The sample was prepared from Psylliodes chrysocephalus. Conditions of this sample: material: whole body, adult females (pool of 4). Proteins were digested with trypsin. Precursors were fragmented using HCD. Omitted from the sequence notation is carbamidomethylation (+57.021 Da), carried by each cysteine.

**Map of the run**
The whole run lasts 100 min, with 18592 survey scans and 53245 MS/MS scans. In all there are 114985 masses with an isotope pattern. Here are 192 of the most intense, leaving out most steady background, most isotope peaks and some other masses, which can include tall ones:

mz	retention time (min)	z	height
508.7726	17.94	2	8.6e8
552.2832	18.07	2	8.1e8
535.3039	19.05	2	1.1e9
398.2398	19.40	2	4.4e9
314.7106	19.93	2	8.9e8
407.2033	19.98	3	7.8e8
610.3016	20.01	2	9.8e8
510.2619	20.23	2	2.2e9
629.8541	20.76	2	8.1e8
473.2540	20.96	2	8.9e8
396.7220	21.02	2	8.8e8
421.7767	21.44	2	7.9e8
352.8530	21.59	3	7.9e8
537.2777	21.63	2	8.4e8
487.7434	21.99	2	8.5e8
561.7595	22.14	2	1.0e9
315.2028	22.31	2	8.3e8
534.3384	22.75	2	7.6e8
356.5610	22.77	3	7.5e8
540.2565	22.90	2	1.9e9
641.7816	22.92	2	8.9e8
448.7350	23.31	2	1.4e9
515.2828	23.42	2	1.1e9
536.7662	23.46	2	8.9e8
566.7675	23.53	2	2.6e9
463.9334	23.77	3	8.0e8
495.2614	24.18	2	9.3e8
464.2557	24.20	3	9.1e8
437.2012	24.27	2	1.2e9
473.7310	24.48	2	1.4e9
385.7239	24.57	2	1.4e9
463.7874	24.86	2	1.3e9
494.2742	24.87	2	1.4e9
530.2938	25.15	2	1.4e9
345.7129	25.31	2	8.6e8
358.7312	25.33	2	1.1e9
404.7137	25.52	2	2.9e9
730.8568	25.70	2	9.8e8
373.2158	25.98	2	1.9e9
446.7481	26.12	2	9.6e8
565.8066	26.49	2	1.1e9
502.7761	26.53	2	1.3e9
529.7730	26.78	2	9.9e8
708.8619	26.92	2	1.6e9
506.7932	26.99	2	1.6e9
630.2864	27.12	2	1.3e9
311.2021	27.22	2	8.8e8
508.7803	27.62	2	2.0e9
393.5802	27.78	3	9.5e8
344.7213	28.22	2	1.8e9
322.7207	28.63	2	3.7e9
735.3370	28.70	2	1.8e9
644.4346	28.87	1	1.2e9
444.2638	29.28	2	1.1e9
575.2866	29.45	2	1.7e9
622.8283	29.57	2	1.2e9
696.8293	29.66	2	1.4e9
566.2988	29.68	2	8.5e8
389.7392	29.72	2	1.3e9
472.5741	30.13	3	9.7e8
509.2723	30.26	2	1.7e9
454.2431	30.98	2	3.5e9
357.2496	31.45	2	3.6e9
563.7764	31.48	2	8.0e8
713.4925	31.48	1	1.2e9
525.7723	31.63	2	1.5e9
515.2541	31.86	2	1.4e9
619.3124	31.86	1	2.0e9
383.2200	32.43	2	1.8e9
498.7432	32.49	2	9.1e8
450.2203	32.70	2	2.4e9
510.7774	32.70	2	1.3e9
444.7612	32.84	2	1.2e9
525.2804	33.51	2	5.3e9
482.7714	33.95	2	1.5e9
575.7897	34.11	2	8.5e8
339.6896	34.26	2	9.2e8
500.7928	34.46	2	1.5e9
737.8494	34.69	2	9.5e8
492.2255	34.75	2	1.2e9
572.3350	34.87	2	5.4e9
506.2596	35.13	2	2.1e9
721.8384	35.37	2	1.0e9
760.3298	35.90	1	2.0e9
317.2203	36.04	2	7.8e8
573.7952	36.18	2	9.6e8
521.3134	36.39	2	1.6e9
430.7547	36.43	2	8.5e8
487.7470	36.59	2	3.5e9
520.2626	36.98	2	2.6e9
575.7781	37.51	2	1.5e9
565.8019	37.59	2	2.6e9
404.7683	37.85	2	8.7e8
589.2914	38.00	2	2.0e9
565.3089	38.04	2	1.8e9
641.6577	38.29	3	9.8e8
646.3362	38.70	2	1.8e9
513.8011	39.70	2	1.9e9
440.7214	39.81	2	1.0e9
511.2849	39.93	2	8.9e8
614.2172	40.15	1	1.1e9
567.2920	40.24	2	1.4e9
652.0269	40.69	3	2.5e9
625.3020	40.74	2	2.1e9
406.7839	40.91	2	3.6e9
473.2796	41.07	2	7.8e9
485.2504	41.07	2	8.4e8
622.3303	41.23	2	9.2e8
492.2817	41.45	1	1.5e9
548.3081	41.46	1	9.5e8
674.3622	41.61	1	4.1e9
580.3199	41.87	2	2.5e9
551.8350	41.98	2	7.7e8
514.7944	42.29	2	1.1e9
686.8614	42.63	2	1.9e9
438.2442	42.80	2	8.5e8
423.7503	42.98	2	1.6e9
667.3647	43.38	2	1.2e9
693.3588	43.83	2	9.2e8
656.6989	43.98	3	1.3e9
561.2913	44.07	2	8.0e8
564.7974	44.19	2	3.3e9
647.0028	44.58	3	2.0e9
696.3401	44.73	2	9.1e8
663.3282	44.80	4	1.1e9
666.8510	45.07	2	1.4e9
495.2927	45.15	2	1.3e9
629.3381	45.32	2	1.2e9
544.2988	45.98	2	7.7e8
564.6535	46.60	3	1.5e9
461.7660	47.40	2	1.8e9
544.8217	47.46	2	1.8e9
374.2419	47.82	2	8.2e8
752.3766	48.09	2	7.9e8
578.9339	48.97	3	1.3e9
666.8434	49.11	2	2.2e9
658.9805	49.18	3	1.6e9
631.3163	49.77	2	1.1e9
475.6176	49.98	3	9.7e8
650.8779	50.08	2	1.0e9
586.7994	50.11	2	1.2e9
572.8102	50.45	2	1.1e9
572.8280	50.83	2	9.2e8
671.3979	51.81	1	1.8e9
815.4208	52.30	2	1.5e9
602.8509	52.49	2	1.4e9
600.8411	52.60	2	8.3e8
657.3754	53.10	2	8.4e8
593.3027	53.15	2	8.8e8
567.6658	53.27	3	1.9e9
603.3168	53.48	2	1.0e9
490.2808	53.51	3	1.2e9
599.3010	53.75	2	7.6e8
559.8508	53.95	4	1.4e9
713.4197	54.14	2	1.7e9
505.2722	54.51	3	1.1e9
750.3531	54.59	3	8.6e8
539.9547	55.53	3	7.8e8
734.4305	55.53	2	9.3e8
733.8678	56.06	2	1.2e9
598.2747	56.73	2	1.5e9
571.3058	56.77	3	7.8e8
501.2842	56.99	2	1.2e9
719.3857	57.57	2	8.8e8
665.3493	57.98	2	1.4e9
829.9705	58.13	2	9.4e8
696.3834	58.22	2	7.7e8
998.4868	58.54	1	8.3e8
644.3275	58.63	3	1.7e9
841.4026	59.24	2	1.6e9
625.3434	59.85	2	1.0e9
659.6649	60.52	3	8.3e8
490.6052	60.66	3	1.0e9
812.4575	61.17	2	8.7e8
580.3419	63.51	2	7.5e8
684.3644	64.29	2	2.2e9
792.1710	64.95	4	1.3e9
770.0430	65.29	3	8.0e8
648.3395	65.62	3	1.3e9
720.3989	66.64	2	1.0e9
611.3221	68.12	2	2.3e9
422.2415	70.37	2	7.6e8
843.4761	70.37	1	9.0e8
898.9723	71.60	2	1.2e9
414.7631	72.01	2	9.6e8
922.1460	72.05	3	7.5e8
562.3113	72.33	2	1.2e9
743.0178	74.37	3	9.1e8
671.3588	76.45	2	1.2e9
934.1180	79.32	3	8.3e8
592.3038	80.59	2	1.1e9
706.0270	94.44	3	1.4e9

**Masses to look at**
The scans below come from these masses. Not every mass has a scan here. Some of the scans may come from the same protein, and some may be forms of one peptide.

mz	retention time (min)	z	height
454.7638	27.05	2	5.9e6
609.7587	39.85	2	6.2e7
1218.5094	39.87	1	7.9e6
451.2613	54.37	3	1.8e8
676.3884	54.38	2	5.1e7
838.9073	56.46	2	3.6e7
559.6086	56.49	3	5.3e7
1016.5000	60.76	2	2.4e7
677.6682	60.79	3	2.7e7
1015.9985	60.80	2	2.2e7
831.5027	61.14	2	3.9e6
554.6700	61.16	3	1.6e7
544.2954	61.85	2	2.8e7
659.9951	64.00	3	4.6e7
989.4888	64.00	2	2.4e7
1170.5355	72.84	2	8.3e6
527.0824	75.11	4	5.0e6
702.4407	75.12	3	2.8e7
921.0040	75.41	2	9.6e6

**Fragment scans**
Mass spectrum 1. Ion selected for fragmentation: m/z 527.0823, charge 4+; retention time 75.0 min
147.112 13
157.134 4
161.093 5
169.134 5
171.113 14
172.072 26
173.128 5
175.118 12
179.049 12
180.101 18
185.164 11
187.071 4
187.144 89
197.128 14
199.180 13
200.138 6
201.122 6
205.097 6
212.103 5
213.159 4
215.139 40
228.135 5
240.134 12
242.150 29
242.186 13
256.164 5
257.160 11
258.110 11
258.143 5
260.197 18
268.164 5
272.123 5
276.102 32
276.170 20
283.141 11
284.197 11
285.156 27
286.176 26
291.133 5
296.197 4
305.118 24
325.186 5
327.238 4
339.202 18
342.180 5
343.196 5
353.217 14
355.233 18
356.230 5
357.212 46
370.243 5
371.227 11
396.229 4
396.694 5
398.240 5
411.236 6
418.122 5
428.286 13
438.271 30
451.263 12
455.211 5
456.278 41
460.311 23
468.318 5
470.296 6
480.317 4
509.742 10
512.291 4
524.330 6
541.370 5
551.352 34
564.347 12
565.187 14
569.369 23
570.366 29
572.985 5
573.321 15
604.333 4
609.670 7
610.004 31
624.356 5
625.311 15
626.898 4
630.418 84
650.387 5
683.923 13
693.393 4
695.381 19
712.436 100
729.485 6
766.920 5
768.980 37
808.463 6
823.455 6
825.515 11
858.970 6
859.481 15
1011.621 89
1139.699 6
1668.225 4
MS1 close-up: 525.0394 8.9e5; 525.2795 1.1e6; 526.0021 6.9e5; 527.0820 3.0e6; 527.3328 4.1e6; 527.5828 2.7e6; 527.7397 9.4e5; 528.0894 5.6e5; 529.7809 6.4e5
Peptide: TLAAVLLGNIKPNAVGLSLIK [0.99]
Interpreted peaks: y14++ at 712.44, y10 at 1011.62, y3++ at 187.14, y6 at 630.42, b4 at 357.21, b5 at 456.28, b2 at 215.14, y15++ at 768.98, b6-H2O at 551.35, b5-H2O at 438.27, internal AAV at 242.15, y11++ at 570.37, internal LGN at 285.16, b3 at 286.18, internal GN at 172.07, y4 at 460.31, b6 at 569.37, b4-H2O at 339.20, internal LAAV at 355.23, y2 at 260.20, b2-H2O at 197.13, internal AV at 171.11, y1 at 147.11, y2-H2O at 242.19, a5 at 428.29, y13++ at 683.92, internal GLS-H2O at 240.13, internal GLSL at 371.23, y16++ at 825.52, internal AVL at 284.20, internal PNA at 283.14, internal VL-CO at 185.16, internal NI-CO at 200.14, y7 at 729.49, internal KPNA at 411.24, internal LS at 201.12, y11 at 1139.70, internal LAA at 256.16, internal PN at 212.10, internal LS-CO at 173.13, b3-H2O at 268.16, internal NI at 228.14, internal LLGN at 398.24, internal GLS at 258.14, a6 at 541.37, internal NIK at 356.23, y12++ at 626.90, internal VL at 213.16

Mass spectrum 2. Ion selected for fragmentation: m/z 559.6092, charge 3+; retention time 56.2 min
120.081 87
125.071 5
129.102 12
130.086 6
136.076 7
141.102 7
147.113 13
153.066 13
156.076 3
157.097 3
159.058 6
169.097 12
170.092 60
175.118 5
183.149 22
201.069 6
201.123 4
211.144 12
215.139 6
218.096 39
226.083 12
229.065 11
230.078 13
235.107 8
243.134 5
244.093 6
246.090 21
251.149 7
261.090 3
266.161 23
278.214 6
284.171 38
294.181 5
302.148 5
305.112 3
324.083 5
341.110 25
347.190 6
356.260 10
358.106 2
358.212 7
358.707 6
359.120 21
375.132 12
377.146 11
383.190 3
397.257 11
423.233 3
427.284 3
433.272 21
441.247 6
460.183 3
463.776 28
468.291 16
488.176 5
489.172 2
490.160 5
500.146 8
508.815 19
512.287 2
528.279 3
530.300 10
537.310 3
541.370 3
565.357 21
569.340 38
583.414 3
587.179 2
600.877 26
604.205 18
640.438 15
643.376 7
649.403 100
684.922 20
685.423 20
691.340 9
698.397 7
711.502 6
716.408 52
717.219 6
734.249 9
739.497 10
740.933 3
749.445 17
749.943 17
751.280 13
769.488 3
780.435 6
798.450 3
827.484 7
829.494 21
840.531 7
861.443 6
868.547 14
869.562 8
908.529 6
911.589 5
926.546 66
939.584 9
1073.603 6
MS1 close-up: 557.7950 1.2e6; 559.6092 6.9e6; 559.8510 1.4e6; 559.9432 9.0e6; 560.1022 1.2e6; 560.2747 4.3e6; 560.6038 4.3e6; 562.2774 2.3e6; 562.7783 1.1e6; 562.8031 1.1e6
Peptide: NMENDFPLFTAIHK [0.99]
Interpreted peaks: immonium F at 120.08, y8 at 926.55, y6 at 716.41, a2 at 218.10, y5 at 569.34, y2 at 284.17, y8++ at 463.78, internal END-H2O at 341.11, y2-H2O at 266.16, internal PL-CO at 183.15, internal END at 359.12, b2 at 246.09, y7 at 829.49, b5 at 604.21, y4 at 468.29, y1 at 147.11, internal ND at 230.08, internal EN-H2O at 226.08, internal PL at 211.14, y1-H2O at 129.10, b3 at 375.13, internal NDF at 377.15, b2-NH3 at 229.07, y3 at 397.26, internal PLFTA at 530.30, b6-NH3 at 734.25, internal IH at 251.15, internal PLFTAI at 643.38, y6-H2O at 698.40, internal FPL at 358.21, y6++ at 358.71, y1-NH3 at 130.09, internal EN at 244.09, y9 at 1073.60, y8-H2O at 908.53, internal MEND at 490.16, internal TAIH at 423.23, y9++ at 537.31, internal ME at 261.09, b5-NH3 at 587.18, b4 at 489.17, b3-NH3 at 358.11

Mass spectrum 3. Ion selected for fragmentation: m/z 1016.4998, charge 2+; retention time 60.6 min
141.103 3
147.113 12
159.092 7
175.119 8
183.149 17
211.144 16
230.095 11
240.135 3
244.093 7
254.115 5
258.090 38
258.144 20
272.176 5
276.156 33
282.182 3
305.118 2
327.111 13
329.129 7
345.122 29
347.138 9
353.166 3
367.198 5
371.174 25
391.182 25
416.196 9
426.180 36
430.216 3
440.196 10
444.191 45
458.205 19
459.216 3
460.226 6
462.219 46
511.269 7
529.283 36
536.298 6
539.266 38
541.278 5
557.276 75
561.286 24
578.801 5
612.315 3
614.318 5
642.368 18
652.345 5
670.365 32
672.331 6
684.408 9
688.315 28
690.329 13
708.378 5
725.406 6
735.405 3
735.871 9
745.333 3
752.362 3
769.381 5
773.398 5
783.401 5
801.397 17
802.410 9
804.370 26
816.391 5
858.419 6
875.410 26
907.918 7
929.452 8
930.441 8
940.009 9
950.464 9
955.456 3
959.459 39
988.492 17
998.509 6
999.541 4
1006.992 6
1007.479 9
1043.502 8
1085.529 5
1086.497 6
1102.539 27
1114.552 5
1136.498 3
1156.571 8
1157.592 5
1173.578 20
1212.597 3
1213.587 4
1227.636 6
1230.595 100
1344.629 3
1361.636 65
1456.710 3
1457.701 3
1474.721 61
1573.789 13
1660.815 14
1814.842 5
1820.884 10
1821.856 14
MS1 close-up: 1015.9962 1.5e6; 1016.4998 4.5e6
Peptide: IPCSVLMGANLANEVADEK as its M+1 isotope [0.99]
Interpreted peaks: y12 at 1230.60, b5 at 557.28, y13 at 1361.64, y14 at 1474.72, y4 at 462.22, internal PCSV at 444.19, y18++ at 959.46, internal PC at 258.09, b5-H2O at 539.27, a5 at 529.28, y2 at 276.16, b6 at 670.37, internal PCS at 345.12, internal PCSVLM at 688.32, y10 at 1102.54, y8 at 875.41, y7 at 804.37, b3 at 371.17, y3 at 391.18, y5 at 561.29, y11 at 1173.58, y2-H2O at 258.14, b4 at 458.21, a6 at 642.37, b7 at 801.40, y9 at 988.49, a2 at 183.15, b2 at 211.14, y16 at 1660.82, y15 at 1573.79, internal PCS-H2O at 327.11, y6 at 690.33, y1 at 147.11, internal PC-CO at 230.10, b4-H2O at 440.20, internal CSV at 347.14, prec-NH3++ at 1007.48, b10 at 1043.50, b9 at 929.45, internal CSV-H2O at 329.13, internal NE at 244.09, b12 at 1227.64, b8 at 858.42, prec-H2O++ at 1006.99, b6-H2O at 652.35, y14-NH3 at 1457.70, y14-H2O at 1456.71, y12-H2O at 1212.60, b3-H2O at 353.17

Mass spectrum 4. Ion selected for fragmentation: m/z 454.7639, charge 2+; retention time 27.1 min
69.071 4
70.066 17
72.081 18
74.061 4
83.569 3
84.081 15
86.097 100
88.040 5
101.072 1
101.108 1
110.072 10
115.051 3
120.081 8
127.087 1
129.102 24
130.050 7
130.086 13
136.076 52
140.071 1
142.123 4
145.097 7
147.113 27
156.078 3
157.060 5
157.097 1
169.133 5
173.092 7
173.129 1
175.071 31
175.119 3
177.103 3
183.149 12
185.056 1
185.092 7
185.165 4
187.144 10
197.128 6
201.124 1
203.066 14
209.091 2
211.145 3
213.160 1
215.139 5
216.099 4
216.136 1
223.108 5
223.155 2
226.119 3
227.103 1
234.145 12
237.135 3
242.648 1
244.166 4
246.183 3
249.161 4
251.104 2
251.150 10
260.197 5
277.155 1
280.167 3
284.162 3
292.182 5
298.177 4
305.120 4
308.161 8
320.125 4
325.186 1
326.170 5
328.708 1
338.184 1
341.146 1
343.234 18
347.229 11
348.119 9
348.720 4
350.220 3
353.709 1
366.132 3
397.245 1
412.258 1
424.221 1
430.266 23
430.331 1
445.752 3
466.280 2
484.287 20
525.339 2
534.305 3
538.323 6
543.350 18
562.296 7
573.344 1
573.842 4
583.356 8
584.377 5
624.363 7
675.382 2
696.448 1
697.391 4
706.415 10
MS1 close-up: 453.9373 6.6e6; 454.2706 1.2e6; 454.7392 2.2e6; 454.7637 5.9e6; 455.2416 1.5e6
Peptide: (-17.03)-QTIVHLSK [0.99]
Interpreted peaks: immonium L/I at 86.10, y1 at 147.11, y1-H2O at 129.10, y4 at 484.29, immonium V at 72.08, immonium K-NH3 at 84.08, y1-NH3 at 130.09, y2 at 234.15, y3 at 347.23, immonium H at 110.07, y5 at 583.36, b3-H2O at 308.16, b5 at 562.30, a2 at 185.09, y5++ at 292.18, b3 at 326.17, y6++ at 348.72, a3 at 298.18, immonium T at 74.06, internal IVH at 350.22, a5 at 534.31, b6 at 675.38, y4-H2O at 466.28, y2-H2O at 216.14, internal HLS at 338.18, immonium Q at 101.07, immonium K at 101.11, y4++ at 242.65, y6 at 696.45
Likely interfering peptide: DSYLSPVK (2+, m/z 454.74): b2 at 203.07, y2 at 246.18, y3 at 343.23, b3 at 366.13, y4 at 430.27, y5 at 543.35, y6 at 706.42

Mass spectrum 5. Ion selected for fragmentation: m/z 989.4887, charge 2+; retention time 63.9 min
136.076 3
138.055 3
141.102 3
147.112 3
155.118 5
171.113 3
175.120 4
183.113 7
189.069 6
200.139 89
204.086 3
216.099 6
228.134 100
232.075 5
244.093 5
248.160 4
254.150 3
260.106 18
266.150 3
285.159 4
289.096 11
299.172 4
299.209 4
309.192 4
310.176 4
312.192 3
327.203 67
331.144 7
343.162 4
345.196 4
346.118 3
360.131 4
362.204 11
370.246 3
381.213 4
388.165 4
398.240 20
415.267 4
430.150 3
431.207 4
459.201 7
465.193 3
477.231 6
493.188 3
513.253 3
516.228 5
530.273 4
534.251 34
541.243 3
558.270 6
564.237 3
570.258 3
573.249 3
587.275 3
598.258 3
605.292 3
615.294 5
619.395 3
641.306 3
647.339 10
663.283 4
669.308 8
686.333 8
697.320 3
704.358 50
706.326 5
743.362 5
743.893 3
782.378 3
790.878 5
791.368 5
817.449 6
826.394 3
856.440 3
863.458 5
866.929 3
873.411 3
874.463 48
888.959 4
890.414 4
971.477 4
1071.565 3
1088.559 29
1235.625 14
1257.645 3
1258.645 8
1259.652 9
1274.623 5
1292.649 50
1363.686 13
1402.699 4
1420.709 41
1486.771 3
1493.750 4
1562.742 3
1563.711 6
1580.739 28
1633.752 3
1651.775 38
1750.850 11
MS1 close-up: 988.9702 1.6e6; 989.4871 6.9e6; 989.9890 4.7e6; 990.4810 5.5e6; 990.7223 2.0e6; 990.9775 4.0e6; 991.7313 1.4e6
Peptide: NIVACGAGFVDGLGLGDNTK [0.99]
Interpreted peaks: b2 at 228.13, a2 at 200.14, b3 at 327.20, y7 at 704.36, y13 at 1292.65, y9 at 874.46, y15 at 1420.71, y17 at 1651.78, y5 at 534.25, y11 at 1088.56, y16 at 1580.74, b4 at 398.24, y12 at 1235.63, y14 at 1363.69, internal ACG at 289.10, y18 at 1750.85, y3 at 362.20, y6 at 647.34, b7 at 686.33, b7-NH3 at 669.31, internal VAC at 331.14, y4 at 477.23, y8 at 817.45, internal NT at 216.10, y16-NH3 at 1563.71, b5 at 558.27, y16++ at 790.88, b13 at 1274.62, b6 at 615.29, internal AC at 232.08, a5 at 530.27, internal DGLG at 343.16, b3-H2O at 309.19, a3 at 299.21, y2 at 248.16, y15-H2O at 1402.70, b3-NH3 at 310.18, b4-NH3 at 381.21, b9 at 890.41, b10-H2O at 971.48, internal VACG at 388.17, b5-NH3 at 541.24, y17-H2O at 1633.75, internal VA at 171.11, internal CGAG at 346.12, y1 at 147.11, y17++ at 826.39, a4 at 370.25

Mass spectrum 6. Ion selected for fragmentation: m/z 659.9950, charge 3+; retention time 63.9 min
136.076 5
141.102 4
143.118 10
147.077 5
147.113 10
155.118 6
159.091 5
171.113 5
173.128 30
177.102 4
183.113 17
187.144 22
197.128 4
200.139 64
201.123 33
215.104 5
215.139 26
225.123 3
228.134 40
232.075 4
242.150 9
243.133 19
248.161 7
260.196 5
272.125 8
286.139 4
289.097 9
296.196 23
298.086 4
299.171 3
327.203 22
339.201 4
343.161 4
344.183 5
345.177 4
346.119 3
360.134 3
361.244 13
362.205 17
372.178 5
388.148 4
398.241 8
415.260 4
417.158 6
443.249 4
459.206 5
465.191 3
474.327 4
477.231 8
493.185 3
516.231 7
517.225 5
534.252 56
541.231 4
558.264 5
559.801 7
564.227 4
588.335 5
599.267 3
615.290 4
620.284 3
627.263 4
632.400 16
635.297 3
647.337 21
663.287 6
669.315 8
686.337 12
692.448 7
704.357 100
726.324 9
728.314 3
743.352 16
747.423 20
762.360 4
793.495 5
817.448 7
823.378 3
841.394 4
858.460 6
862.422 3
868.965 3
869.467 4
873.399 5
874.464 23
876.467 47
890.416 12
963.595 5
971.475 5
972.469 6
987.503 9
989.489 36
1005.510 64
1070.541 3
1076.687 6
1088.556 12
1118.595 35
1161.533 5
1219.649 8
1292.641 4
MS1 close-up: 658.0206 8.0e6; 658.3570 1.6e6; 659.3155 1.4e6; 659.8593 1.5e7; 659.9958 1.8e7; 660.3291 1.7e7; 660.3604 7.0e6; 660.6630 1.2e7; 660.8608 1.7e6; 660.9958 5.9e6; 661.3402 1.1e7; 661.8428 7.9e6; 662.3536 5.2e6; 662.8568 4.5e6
Same neutral mass as scan 5, in a different charge state and at about the same time. The peaks in common include that scan's y4, y5, y6, y7, y8, y9, y11 and y13.
Peptide: NIVACGAGFVDGLGLGDNTK [0.99]
Interpreted peaks: y7 at 704.36, a2 at 200.14, y5 at 534.25, b2 at 228.13, b10 at 989.49, y9 at 874.46, b3 at 327.20, y6 at 647.34, y3 at 362.21, b8 at 743.35, b7 at 686.34, y11 at 1088.56, b9 at 890.42, internal VA-CO at 143.12, y1 at 147.11, b8-NH3 at 726.32, internal ACG at 289.10, y4 at 477.23, b4 at 398.24, internal VDG at 272.13, y8 at 817.45, y2 at 248.16, b10-NH3 at 972.47, internal VD at 215.10, internal VA at 171.11, b10-H2O at 971.48, b9-NH3 at 873.40, b12 at 1161.53, y5-NH3 at 517.23, b5 at 558.26, internal DGLG at 343.16, internal DGL at 286.14, internal AC at 232.08, y3-NH3 at 345.18, y13 at 1292.64, b6 at 615.29, internal GDNT at 388.15, internal ACGA at 360.13, internal CGAG at 346.12, a9 at 862.42, y11-H2O at 1070.54
Likely interfering peptide: VTIEEDGTITIK (2+, m/z 659.86): b2 at 201.12, y2 at 260.20, y3 at 361.24, b4 at 443.25, y4 at 474.33, y6 at 632.40, y7 at 747.42, y8 at 876.47, y9 at 1005.51, y10 at 1118.60, y11 at 1219.65

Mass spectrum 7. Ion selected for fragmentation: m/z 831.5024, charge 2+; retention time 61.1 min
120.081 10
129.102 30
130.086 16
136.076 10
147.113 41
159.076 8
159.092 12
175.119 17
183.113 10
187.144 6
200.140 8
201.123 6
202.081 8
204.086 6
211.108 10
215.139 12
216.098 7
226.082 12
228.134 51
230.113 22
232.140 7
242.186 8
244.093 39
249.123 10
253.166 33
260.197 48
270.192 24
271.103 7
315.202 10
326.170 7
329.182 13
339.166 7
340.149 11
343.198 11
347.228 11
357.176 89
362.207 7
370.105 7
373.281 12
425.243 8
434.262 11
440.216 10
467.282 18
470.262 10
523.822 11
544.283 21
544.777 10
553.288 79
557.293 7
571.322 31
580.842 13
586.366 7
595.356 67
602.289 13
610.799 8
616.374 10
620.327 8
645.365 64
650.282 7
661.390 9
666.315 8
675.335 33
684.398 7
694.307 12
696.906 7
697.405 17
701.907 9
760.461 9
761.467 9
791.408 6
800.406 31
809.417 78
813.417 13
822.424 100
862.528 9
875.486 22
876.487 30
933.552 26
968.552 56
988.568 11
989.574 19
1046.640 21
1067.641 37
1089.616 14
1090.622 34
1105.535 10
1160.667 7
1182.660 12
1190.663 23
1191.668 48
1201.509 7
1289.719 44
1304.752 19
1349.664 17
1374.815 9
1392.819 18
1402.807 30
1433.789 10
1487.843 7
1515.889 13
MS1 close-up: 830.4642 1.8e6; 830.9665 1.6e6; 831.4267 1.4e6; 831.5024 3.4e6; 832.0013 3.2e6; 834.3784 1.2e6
Peptide: IRPLDGPLAINEILK [0.99]
Interpreted peaks: internal INE at 357.18, b5 at 595.36, b12++ at 645.37, y2 at 260.20, b12 at 1289.72, y1 at 147.11, y10 at 1067.64, b2-NH3 at 253.17, b13 at 1402.81, y1-H2O at 129.10, b9 at 933.55, b2 at 270.19, b10 at 1046.64, b9++ at 467.28, y13 at 1392.82, y1-NH3 at 130.09, b14 at 1515.89, b11++ at 580.84, y3 at 373.28, y11 at 1182.66, b10++ at 523.82, internal INEI at 470.26, y5 at 616.37, a13 at 1374.82, b13++ at 701.91, y2-H2O at 242.19, b11 at 1160.67, y13++ at 696.91, internal PLD at 326.17, internal INE-H2O at 339.17

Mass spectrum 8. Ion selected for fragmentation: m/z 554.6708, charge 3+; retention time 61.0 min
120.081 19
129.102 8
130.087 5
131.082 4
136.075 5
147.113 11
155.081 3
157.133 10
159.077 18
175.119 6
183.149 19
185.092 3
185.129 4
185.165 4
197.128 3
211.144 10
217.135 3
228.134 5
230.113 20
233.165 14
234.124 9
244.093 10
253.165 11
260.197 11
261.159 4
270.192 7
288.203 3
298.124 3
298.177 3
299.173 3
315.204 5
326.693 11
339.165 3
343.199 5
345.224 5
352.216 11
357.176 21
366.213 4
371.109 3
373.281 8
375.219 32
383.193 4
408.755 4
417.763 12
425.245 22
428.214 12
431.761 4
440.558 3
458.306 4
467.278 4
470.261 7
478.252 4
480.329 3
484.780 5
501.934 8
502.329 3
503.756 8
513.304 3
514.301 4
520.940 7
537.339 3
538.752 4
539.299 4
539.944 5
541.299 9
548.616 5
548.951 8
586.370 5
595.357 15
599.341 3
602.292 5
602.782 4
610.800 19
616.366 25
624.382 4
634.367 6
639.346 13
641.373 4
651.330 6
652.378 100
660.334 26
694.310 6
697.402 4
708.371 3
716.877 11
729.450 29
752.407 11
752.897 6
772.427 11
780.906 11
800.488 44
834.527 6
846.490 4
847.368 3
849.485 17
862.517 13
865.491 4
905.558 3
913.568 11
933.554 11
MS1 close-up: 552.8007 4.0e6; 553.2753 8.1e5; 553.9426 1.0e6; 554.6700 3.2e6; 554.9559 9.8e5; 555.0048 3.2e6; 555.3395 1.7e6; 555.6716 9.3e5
The same neutral mass as scan 7, in a different charge state and at about the same time. Recurring here: scan 7's b2, b5, b9, b9++, y1, y2, y3 and y5.
Peptide: IRPLDGPLAINEILK [0.99]
Interpreted peaks: b6 at 652.38, y7 at 800.49, b7++ at 375.22, y6 at 729.45, y5 at 616.37, internal INE at 357.18, internal PL-CO at 183.15, b5 at 595.36, b8 at 862.52, internal AINE at 428.21, b6++ at 326.69, y2 at 260.20, b9 at 933.55, b2-NH3 at 253.17, y1 at 147.11, y8 at 913.57, internal NE at 244.09, internal PL at 211.14, internal LA-CO at 157.13, y1-H2O at 129.10, y3 at 373.28, b2 at 270.19, internal INEI at 470.26, b3-H2O++ at 175.12, b6-H2O at 634.37, y1-NH3 at 130.09, internal IN at 228.13, b9++ at 467.28, internal LA at 185.13, internal PLDG at 383.19, a6 at 624.38, b7-H2O++ at 366.21, b8++ at 431.76, internal GP at 155.08, internal INE-H2O at 339.17, y5-NH3 at 599.34, a9 at 905.56, y4 at 502.33, internal AIN at 299.17, b4 at 480.33

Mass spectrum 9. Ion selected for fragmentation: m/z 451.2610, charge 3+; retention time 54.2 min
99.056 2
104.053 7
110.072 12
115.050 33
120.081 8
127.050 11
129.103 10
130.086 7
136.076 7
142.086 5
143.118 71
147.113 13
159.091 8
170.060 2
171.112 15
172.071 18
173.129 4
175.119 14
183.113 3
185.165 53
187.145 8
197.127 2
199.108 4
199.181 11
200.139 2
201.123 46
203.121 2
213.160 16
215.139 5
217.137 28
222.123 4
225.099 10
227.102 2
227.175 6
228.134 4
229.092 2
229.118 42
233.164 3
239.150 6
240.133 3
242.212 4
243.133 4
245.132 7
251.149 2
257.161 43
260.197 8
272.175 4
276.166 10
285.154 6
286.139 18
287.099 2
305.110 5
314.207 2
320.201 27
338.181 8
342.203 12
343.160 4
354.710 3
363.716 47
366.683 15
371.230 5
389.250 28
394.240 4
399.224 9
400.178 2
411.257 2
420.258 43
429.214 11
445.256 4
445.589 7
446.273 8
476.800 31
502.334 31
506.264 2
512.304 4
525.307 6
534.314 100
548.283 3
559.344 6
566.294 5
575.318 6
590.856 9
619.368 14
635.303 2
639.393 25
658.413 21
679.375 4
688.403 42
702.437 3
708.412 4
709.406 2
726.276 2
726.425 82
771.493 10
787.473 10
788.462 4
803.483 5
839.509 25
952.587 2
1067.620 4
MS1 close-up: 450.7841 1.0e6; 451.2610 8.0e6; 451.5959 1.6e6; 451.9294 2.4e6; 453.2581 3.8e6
Peptide: GGGIDLISHIITR [0.99]
Interpreted peaks: y9++ at 534.31, y6 at 726.43, internal GI-CO at 143.12, y6++ at 363.72, internal IS at 201.12, y7++ at 420.26, a4 at 257.16, internal ID at 229.12, b2 at 115.05, y8++ at 476.80, y4 at 502.33, y3 at 389.25, y5++ at 320.20, y7 at 839.51, y5 at 639.39, internal GID at 286.14, b3 at 172.07, internal GI at 171.11, y1 at 175.12, y11++ at 619.37, immonium H at 110.07, internal IDL at 342.20, internal LI-CO at 199.18, internal SH at 225.10, y2 at 276.17, y10++ at 590.86, internal GIDL at 399.22, internal ISH at 338.18, internal IT-CO at 187.15, prec-NH3+++ at 445.59, y9-H2O++ at 525.31, internal LI at 227.18, b4 at 285.15, internal IT at 215.14, y10+++ at 394.24, prec-H2O+++ at 445.26, y9 at 1067.62, internal GGI at 228.13, internal GGID at 343.16, y6-H2O at 708.41, internal IS-CO at 173.13, y6-H2O++ at 354.71, internal IS-H2O at 183.11, internal LIS at 314.21, y8 at 952.59, y7-H2O++ at 411.26, internal IT-H2O at 197.13, internal HI at 251.15, b5 at 400.18

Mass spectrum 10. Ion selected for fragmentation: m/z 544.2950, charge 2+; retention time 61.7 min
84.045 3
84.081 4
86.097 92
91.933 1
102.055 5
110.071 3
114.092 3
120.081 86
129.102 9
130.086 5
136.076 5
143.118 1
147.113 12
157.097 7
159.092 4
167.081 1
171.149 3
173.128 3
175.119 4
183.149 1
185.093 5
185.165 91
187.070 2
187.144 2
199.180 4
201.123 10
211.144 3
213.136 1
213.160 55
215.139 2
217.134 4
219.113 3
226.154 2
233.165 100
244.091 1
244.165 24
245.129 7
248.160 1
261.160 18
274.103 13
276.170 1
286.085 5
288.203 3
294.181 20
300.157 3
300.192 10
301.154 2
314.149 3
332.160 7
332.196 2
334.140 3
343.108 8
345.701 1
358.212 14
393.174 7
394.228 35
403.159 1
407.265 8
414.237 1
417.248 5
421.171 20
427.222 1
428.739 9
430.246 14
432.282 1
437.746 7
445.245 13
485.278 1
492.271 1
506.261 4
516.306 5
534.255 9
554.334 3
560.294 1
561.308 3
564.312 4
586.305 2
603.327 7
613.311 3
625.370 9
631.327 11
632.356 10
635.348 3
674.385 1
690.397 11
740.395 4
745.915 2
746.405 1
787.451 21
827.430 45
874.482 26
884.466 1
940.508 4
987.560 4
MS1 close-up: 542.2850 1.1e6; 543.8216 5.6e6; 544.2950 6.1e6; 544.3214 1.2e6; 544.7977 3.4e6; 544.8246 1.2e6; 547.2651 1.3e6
Peptide: FISDAFIFK [0.99]
Interpreted peaks: a2 at 233.17, immonium L/I at 86.10, immonium F at 120.08, y7 at 827.43, internal SDAF at 421.17, y2 at 294.18, b2 at 261.16, internal SDA at 274.10, y1 at 147.11, internal IS at 201.12, b5 at 534.26, y5 at 625.37, y1-H2O at 129.10, y3 at 407.27, y1-NH3 at 130.09, a5 at 506.26, immonium K-NH3 at 84.08, y6 at 740.40, y8 at 940.51, y4 at 554.33, internal DAF at 334.14, internal IS-CO at 173.13, internal AF at 219.11, internal DA at 187.07, internal AFI at 332.20, y2-H2O at 276.17
Likely interfering peptide: VLSPFLWPK (2+, m/z 543.82): b2 at 213.16, y2 at 244.17, b3 at 300.19, y3 at 430.25, y5 at 690.40, y6 at 787.45, y7 at 874.48, y8 at 987.56

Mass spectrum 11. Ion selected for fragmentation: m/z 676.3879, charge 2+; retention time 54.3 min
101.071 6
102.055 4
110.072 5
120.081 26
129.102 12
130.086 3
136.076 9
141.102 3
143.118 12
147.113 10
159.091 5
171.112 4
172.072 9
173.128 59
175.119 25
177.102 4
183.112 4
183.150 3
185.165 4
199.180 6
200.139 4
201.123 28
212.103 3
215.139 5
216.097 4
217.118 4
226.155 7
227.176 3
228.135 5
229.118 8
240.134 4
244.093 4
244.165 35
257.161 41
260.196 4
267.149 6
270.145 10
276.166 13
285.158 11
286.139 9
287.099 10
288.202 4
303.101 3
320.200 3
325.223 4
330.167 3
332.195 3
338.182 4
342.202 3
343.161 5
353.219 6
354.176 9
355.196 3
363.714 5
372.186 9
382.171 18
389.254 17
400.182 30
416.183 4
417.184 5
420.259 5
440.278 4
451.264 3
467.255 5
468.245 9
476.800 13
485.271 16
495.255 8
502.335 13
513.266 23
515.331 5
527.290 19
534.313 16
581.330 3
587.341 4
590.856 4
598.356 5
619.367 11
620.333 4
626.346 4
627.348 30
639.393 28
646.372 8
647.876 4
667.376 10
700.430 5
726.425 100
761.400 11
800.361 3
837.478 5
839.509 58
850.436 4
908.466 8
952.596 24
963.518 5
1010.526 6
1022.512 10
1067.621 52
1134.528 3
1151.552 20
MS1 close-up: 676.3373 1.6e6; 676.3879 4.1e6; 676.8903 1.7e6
The same neutral mass as scan 9, in a different charge state and at about the same time. Recurring here: that scan's y7, y7++, y8, y8++, y9, y9++, y10++ and y11++.
Peptide: GGGIDLISHIITR [0.99]
Interpreted peaks: y6 at 726.43, internal IS-CO at 173.13, y7 at 839.51, y9 at 1067.62, a4 at 257.16, b5 at 400.18, internal IS at 201.12, y5 at 639.39, y1 at 175.12, y8 at 952.60, b6 at 513.27, b5-H2O at 382.17, y3 at 389.25, a6 at 485.27, y9++ at 534.31, y4 at 502.34, y2 at 276.17, y8++ at 476.80, internal GI-CO at 143.12, b4 at 285.16, y11++ at 619.37, prec-H2O++ at 667.38, b3 at 172.07, internal GID at 286.14, a5 at 372.19, internal ID at 229.12, b6-H2O at 495.26, internal LI-CO at 199.18, internal GGID at 343.16, internal IT at 215.14, b10 at 963.52, immonium H at 110.07, y6++ at 363.71, y7++ at 420.26, internal GGI at 228.14, a7 at 598.36, y10++ at 590.86, internal GI at 171.11, b9 at 850.44, internal IS-H2O at 183.11, y12++ at 647.88, internal ISH at 338.18, b7 at 626.35, internal LISH at 451.26, internal LI at 227.18, internal IDL at 342.20

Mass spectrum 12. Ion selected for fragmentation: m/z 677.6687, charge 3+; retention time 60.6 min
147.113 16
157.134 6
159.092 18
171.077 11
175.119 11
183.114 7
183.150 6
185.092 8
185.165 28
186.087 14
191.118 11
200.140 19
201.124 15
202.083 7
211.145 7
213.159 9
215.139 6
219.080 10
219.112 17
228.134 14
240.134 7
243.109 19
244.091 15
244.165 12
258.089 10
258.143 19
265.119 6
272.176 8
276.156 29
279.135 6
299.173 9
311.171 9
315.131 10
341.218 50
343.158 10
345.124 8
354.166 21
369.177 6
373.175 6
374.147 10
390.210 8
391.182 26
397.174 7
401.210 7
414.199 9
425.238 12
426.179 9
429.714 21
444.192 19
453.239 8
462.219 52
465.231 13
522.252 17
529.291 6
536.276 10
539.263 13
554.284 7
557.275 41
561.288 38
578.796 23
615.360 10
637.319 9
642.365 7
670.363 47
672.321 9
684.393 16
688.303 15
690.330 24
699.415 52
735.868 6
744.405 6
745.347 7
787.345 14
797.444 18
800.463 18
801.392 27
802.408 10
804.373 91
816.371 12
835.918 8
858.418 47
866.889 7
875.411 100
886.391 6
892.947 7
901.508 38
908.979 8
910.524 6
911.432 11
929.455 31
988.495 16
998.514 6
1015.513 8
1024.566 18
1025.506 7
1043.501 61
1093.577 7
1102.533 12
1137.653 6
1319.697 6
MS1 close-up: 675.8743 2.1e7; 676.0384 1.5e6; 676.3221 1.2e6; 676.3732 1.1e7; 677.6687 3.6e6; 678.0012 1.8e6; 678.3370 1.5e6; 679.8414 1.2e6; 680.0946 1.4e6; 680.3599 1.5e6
Peptide: IPCSVLMGANLANEVADEK [0.95]
Interpreted peaks: y8 at 875.41, y7 at 804.37, b10 at 1043.50, y4 at 462.22, b6 at 670.36, b8 at 858.42, b5 at 557.28, y5 at 561.29, b9 at 929.46, y2 at 276.16, internal VL-CO at 185.17, b7 at 801.39, y3 at 391.18, y6 at 690.33, internal GAN at 243.11, y2-H2O at 258.14, internal PCSV at 444.19, internal NL-CO at 200.14, y1 at 147.11, y9 at 988.50, internal NE at 244.09, internal NL at 228.13, y7-NH3 at 787.35, internal AN at 186.09, b5-H2O at 539.26, y10 at 1102.53, internal NEV at 343.16, internal MGAN at 374.15, internal ANE at 315.13, internal PC at 258.09, y6-H2O at 672.32, internal ANEV at 414.20, internal VL at 213.16, internal ANL at 299.17, a10 at 1015.51, internal PCS at 345.12, b2 at 211.15, a6 at 642.37, y3-H2O at 373.18, a2 at 183.15

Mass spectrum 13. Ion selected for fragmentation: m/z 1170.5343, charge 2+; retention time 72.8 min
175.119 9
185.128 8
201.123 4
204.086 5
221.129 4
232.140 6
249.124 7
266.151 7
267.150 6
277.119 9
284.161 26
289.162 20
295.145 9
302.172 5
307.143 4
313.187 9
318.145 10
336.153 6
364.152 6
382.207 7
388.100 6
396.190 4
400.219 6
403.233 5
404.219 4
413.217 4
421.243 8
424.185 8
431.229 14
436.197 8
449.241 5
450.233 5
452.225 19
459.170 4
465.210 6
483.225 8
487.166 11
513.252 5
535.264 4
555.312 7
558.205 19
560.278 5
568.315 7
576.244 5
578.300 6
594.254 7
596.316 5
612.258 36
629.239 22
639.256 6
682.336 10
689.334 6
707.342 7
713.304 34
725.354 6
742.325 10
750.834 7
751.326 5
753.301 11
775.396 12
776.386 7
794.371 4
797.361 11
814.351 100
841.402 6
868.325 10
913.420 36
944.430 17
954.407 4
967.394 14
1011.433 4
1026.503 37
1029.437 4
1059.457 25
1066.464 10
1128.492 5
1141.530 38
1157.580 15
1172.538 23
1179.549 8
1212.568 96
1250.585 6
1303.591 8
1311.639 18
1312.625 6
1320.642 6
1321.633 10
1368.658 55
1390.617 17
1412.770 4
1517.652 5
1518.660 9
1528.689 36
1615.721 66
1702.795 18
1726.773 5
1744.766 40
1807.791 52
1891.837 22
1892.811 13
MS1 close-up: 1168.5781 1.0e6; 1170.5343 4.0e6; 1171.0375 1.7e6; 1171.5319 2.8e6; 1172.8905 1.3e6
Peptide: LSTFFESCGVADLVTTCYGGR [0.99]
Interpreted peaks: y7 at 814.35, y11 at 1212.57, y15 at 1615.72, y13 at 1368.66, y16 at 1744.77, y10 at 1141.53, y9 at 1026.50, y14 at 1528.69, y5 at 612.26, y8 at 913.42, y6 at 713.30, b3-H2O at 284.16, y17 at 1891.84, y3 at 289.16, y4 at 452.23, y12 at 1311.64, b4-H2O at 431.23, internal STF-H2O at 318.15, internal FE at 277.12, internal FF at 295.15, y1 at 175.12, a4 at 421.24, internal FFE at 424.19, internal STFF at 483.23, internal TF at 249.12, b6-H2O at 707.34, b5-H2O at 578.30, b6 at 725.35, internal FF-CO at 267.15, y2 at 232.14, internal FES at 364.15, internal STF at 336.15, b3 at 302.17, b4 at 449.24, b9-H2O at 1011.43, b2 at 201.12, internal TF-CO at 221.13, b8-H2O at 954.41, b7-H2O at 794.37, b9 at 1029.44, internal TFF at 396.19

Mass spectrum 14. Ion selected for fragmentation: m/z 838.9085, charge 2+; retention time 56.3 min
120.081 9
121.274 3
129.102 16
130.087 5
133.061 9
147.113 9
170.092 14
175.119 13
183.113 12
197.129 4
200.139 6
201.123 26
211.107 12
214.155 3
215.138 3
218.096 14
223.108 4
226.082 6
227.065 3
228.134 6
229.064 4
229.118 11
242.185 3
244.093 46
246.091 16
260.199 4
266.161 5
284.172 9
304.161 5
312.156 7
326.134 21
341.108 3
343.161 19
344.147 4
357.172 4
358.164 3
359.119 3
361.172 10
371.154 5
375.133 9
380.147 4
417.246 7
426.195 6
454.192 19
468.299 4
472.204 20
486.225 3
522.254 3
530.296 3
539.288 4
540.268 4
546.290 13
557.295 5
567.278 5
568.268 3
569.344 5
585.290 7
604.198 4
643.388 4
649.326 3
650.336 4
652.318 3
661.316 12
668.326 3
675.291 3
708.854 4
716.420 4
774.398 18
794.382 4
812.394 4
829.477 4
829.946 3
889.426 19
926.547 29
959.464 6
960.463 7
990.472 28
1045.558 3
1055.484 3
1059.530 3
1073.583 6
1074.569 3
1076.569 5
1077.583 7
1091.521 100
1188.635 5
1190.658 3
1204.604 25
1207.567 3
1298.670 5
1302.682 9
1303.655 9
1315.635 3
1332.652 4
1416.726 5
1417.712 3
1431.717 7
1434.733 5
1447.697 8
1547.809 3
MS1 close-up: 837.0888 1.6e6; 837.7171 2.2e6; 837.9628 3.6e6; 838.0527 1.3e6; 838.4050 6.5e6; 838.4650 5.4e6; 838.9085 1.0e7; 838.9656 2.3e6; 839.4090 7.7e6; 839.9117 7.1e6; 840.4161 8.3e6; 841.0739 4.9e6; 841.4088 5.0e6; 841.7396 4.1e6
The same neutral mass as scan 2, at another charge and at about the same time. The peaks in common include that scan's b5, y1, y2, y4, y5, y6, y7 and y8.
Peptide: NMENDFPLFTAIHK [0.99]
Interpreted peaks: y8 at 926.55, b2 at 246.09, y1-H2O at 129.10, a2 at 218.10, y1 at 147.11, y11 at 1302.68, b3 at 375.13, immonium F at 120.08, y2 at 284.17, y12 at 1431.72, y1-NH3 at 130.09, y10 at 1188.64, y2-H2O at 266.16, y5 at 569.34, y7 at 829.48, b5 at 604.20, y6 at 716.42, b2-NH3 at 229.06, y4 at 468.30
Likely interfering peptide: EVDQITTDIDELER (2+, m/z 838.40): y1 at 175.12, b2 at 229.12, y2 at 304.16, b3 at 344.15, y3 at 417.25, b4 at 472.20, y4 at 546.29, b5 at 585.29, y5 at 661.32, y6 at 774.40, y7 at 889.43, y8 at 990.47, y9 at 1091.52, y10 at 1204.60, y12 at 1447.70

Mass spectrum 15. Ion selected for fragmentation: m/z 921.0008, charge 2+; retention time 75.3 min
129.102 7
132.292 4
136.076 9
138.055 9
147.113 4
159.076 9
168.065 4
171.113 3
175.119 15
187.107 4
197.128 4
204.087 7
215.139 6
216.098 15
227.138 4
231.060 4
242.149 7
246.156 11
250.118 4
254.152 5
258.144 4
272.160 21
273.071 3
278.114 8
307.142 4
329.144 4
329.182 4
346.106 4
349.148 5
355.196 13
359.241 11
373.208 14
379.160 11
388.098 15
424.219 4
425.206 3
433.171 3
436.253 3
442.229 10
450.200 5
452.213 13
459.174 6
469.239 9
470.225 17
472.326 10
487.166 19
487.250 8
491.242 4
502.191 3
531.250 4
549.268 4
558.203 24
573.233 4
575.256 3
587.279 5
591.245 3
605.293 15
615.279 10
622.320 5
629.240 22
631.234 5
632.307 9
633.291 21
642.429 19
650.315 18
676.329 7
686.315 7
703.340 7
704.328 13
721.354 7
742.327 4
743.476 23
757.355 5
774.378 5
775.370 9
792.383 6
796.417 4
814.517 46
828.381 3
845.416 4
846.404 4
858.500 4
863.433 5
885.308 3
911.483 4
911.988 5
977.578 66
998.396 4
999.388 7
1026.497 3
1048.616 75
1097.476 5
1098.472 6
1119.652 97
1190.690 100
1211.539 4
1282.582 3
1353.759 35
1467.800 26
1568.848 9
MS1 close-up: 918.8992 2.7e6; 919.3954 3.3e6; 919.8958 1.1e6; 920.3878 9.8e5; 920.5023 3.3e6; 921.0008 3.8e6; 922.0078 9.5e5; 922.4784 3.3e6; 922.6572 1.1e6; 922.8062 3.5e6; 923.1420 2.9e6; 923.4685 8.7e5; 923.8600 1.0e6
Peptide: unknown

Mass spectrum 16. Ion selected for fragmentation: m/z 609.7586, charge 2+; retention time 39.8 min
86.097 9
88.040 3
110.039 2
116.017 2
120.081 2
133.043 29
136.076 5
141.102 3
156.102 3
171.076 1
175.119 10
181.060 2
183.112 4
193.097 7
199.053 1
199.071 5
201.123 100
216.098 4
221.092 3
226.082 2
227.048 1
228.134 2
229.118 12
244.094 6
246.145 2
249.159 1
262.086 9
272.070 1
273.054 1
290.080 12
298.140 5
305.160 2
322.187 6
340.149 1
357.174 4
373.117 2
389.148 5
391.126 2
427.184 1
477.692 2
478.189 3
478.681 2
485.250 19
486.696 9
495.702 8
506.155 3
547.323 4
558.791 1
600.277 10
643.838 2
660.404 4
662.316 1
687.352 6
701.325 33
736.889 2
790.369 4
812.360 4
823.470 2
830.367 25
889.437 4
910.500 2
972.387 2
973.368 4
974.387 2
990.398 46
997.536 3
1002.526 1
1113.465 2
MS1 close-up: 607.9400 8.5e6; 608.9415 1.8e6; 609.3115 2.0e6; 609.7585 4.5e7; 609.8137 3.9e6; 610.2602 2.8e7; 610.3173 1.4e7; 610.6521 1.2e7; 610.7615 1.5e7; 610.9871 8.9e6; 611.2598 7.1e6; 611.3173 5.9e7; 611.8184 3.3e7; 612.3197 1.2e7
Peptide: DICETDYFR [0.99]
Interpreted peaks: a2 at 201.12, y7 at 990.40, y5 at 701.33, immonium C(cam) at 133.04, y6 at 830.37, y3 at 485.25, b2 at 229.12, internal CE at 290.08, y4 at 600.28, y1 at 175.12, internal CE-CO at 262.09, immonium L/I at 86.10, y7-H2O++ at 486.70, y7++ at 495.70, y2 at 322.19, b3 at 389.15, immonium Y at 136.08, y6-H2O at 812.36, y7-NH3 at 973.37, a1 at 88.04, internal CETD at 506.16, internal CET at 391.13, y7-H2O at 972.39, y2-NH3 at 305.16, immonium F at 120.08, internal CET-H2O at 373.12, internal CE-H2O at 272.07
Likely interfering peptide: NELVSGLNLVQDDKER (3+, m/z 610.32): b2 at 244.09, b3 at 357.17, y6 at 790.37, y7 at 889.44, y8 at 1002.53

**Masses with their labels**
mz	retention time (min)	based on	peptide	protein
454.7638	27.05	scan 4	(-17.03)-QTIVHLSK	Strictosidine synthase conserved region domain-containing protein (A0A9P0D256)
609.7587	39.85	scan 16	DICETDYFR	Glycerol-3-phosphate dehydrogenase [NAD(+)] (A0A9P0GG49)
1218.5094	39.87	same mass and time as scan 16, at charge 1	DICETDYFR	Glycerol-3-phosphate dehydrogenase [NAD(+)] (A0A9P0GG49)
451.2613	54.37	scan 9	GGGIDLISHIITR	Glycerol-3-phosphate dehydrogenase [NAD(+)] (A0A9P0GG49)
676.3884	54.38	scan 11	GGGIDLISHIITR	Glycerol-3-phosphate dehydrogenase [NAD(+)] (A0A9P0GG49)
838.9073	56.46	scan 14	NMENDFPLFTAIHK	Glycerol-3-phosphate dehydrogenase [NAD(+)] (A0A9P0GG49)
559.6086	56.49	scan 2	NMENDFPLFTAIHK	Glycerol-3-phosphate dehydrogenase [NAD(+)] (A0A9P0GG49)
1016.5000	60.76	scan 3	IPCSVLMGANLANEVADEK as its M+1 isotope	Glycerol-3-phosphate dehydrogenase [NAD(+)] (A0A9P0GG49)
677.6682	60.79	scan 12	IPCSVLMGANLANEVADEK	Glycerol-3-phosphate dehydrogenase [NAD(+)] (A0A9P0GG49)
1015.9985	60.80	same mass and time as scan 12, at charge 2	IPCSVLMGANLANEVADEK	Glycerol-3-phosphate dehydrogenase [NAD(+)] (A0A9P0GG49)
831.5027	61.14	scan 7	IRPLDGPLAINEILK	Strictosidine synthase conserved region domain-containing protein (A0A9P0D256)
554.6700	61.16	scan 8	IRPLDGPLAINEILK	Strictosidine synthase conserved region domain-containing protein (A0A9P0D256)
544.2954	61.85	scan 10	FISDAFIFK	Strictosidine synthase conserved region domain-containing protein (A0A9P0D256)
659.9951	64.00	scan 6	NIVACGAGFVDGLGLGDNTK	Glycerol-3-phosphate dehydrogenase [NAD(+)] (A0A9P0GG49)
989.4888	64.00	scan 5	NIVACGAGFVDGLGLGDNTK	Glycerol-3-phosphate dehydrogenase [NAD(+)] (A0A9P0GG49)
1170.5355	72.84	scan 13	LSTFFESCGVADLVTTCYGGR	Glycerol-3-phosphate dehydrogenase [NAD(+)] (A0A9P0GG49)
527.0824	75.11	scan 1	TLAAVLLGNIKPNAVGLSLIK	Glycerol-3-phosphate dehydrogenase [NAD(+)] (A0A9P0GG49)
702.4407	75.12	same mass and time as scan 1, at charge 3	TLAAVLLGNIKPNAVGLSLIK	Glycerol-3-phosphate dehydrogenase [NAD(+)] (A0A9P0GG49)
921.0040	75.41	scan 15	unknown	-

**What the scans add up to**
- Scans 1, 2, 3, 5, 6, 9, 11, 12, 13, 14 and 16: 7 peptides of Glycerol-3-phosphate dehydrogenase [NAD(+)] (PSYICH_LOCUS12069, A0A9P0GG49). These scans cover residues 170-190, 197-209, 213-231, 250-258, 276-295, 319-339 and 384-397 of its 438 residues.
- Scans 4, 7, 8 and 10: 3 peptides of Strictosidine synthase conserved region domain-containing protein (PSYICH_LOCUS11366, A0A9P0D256). These scans cover residues 42-56, 354-361 and 378-386 of its 615 residues.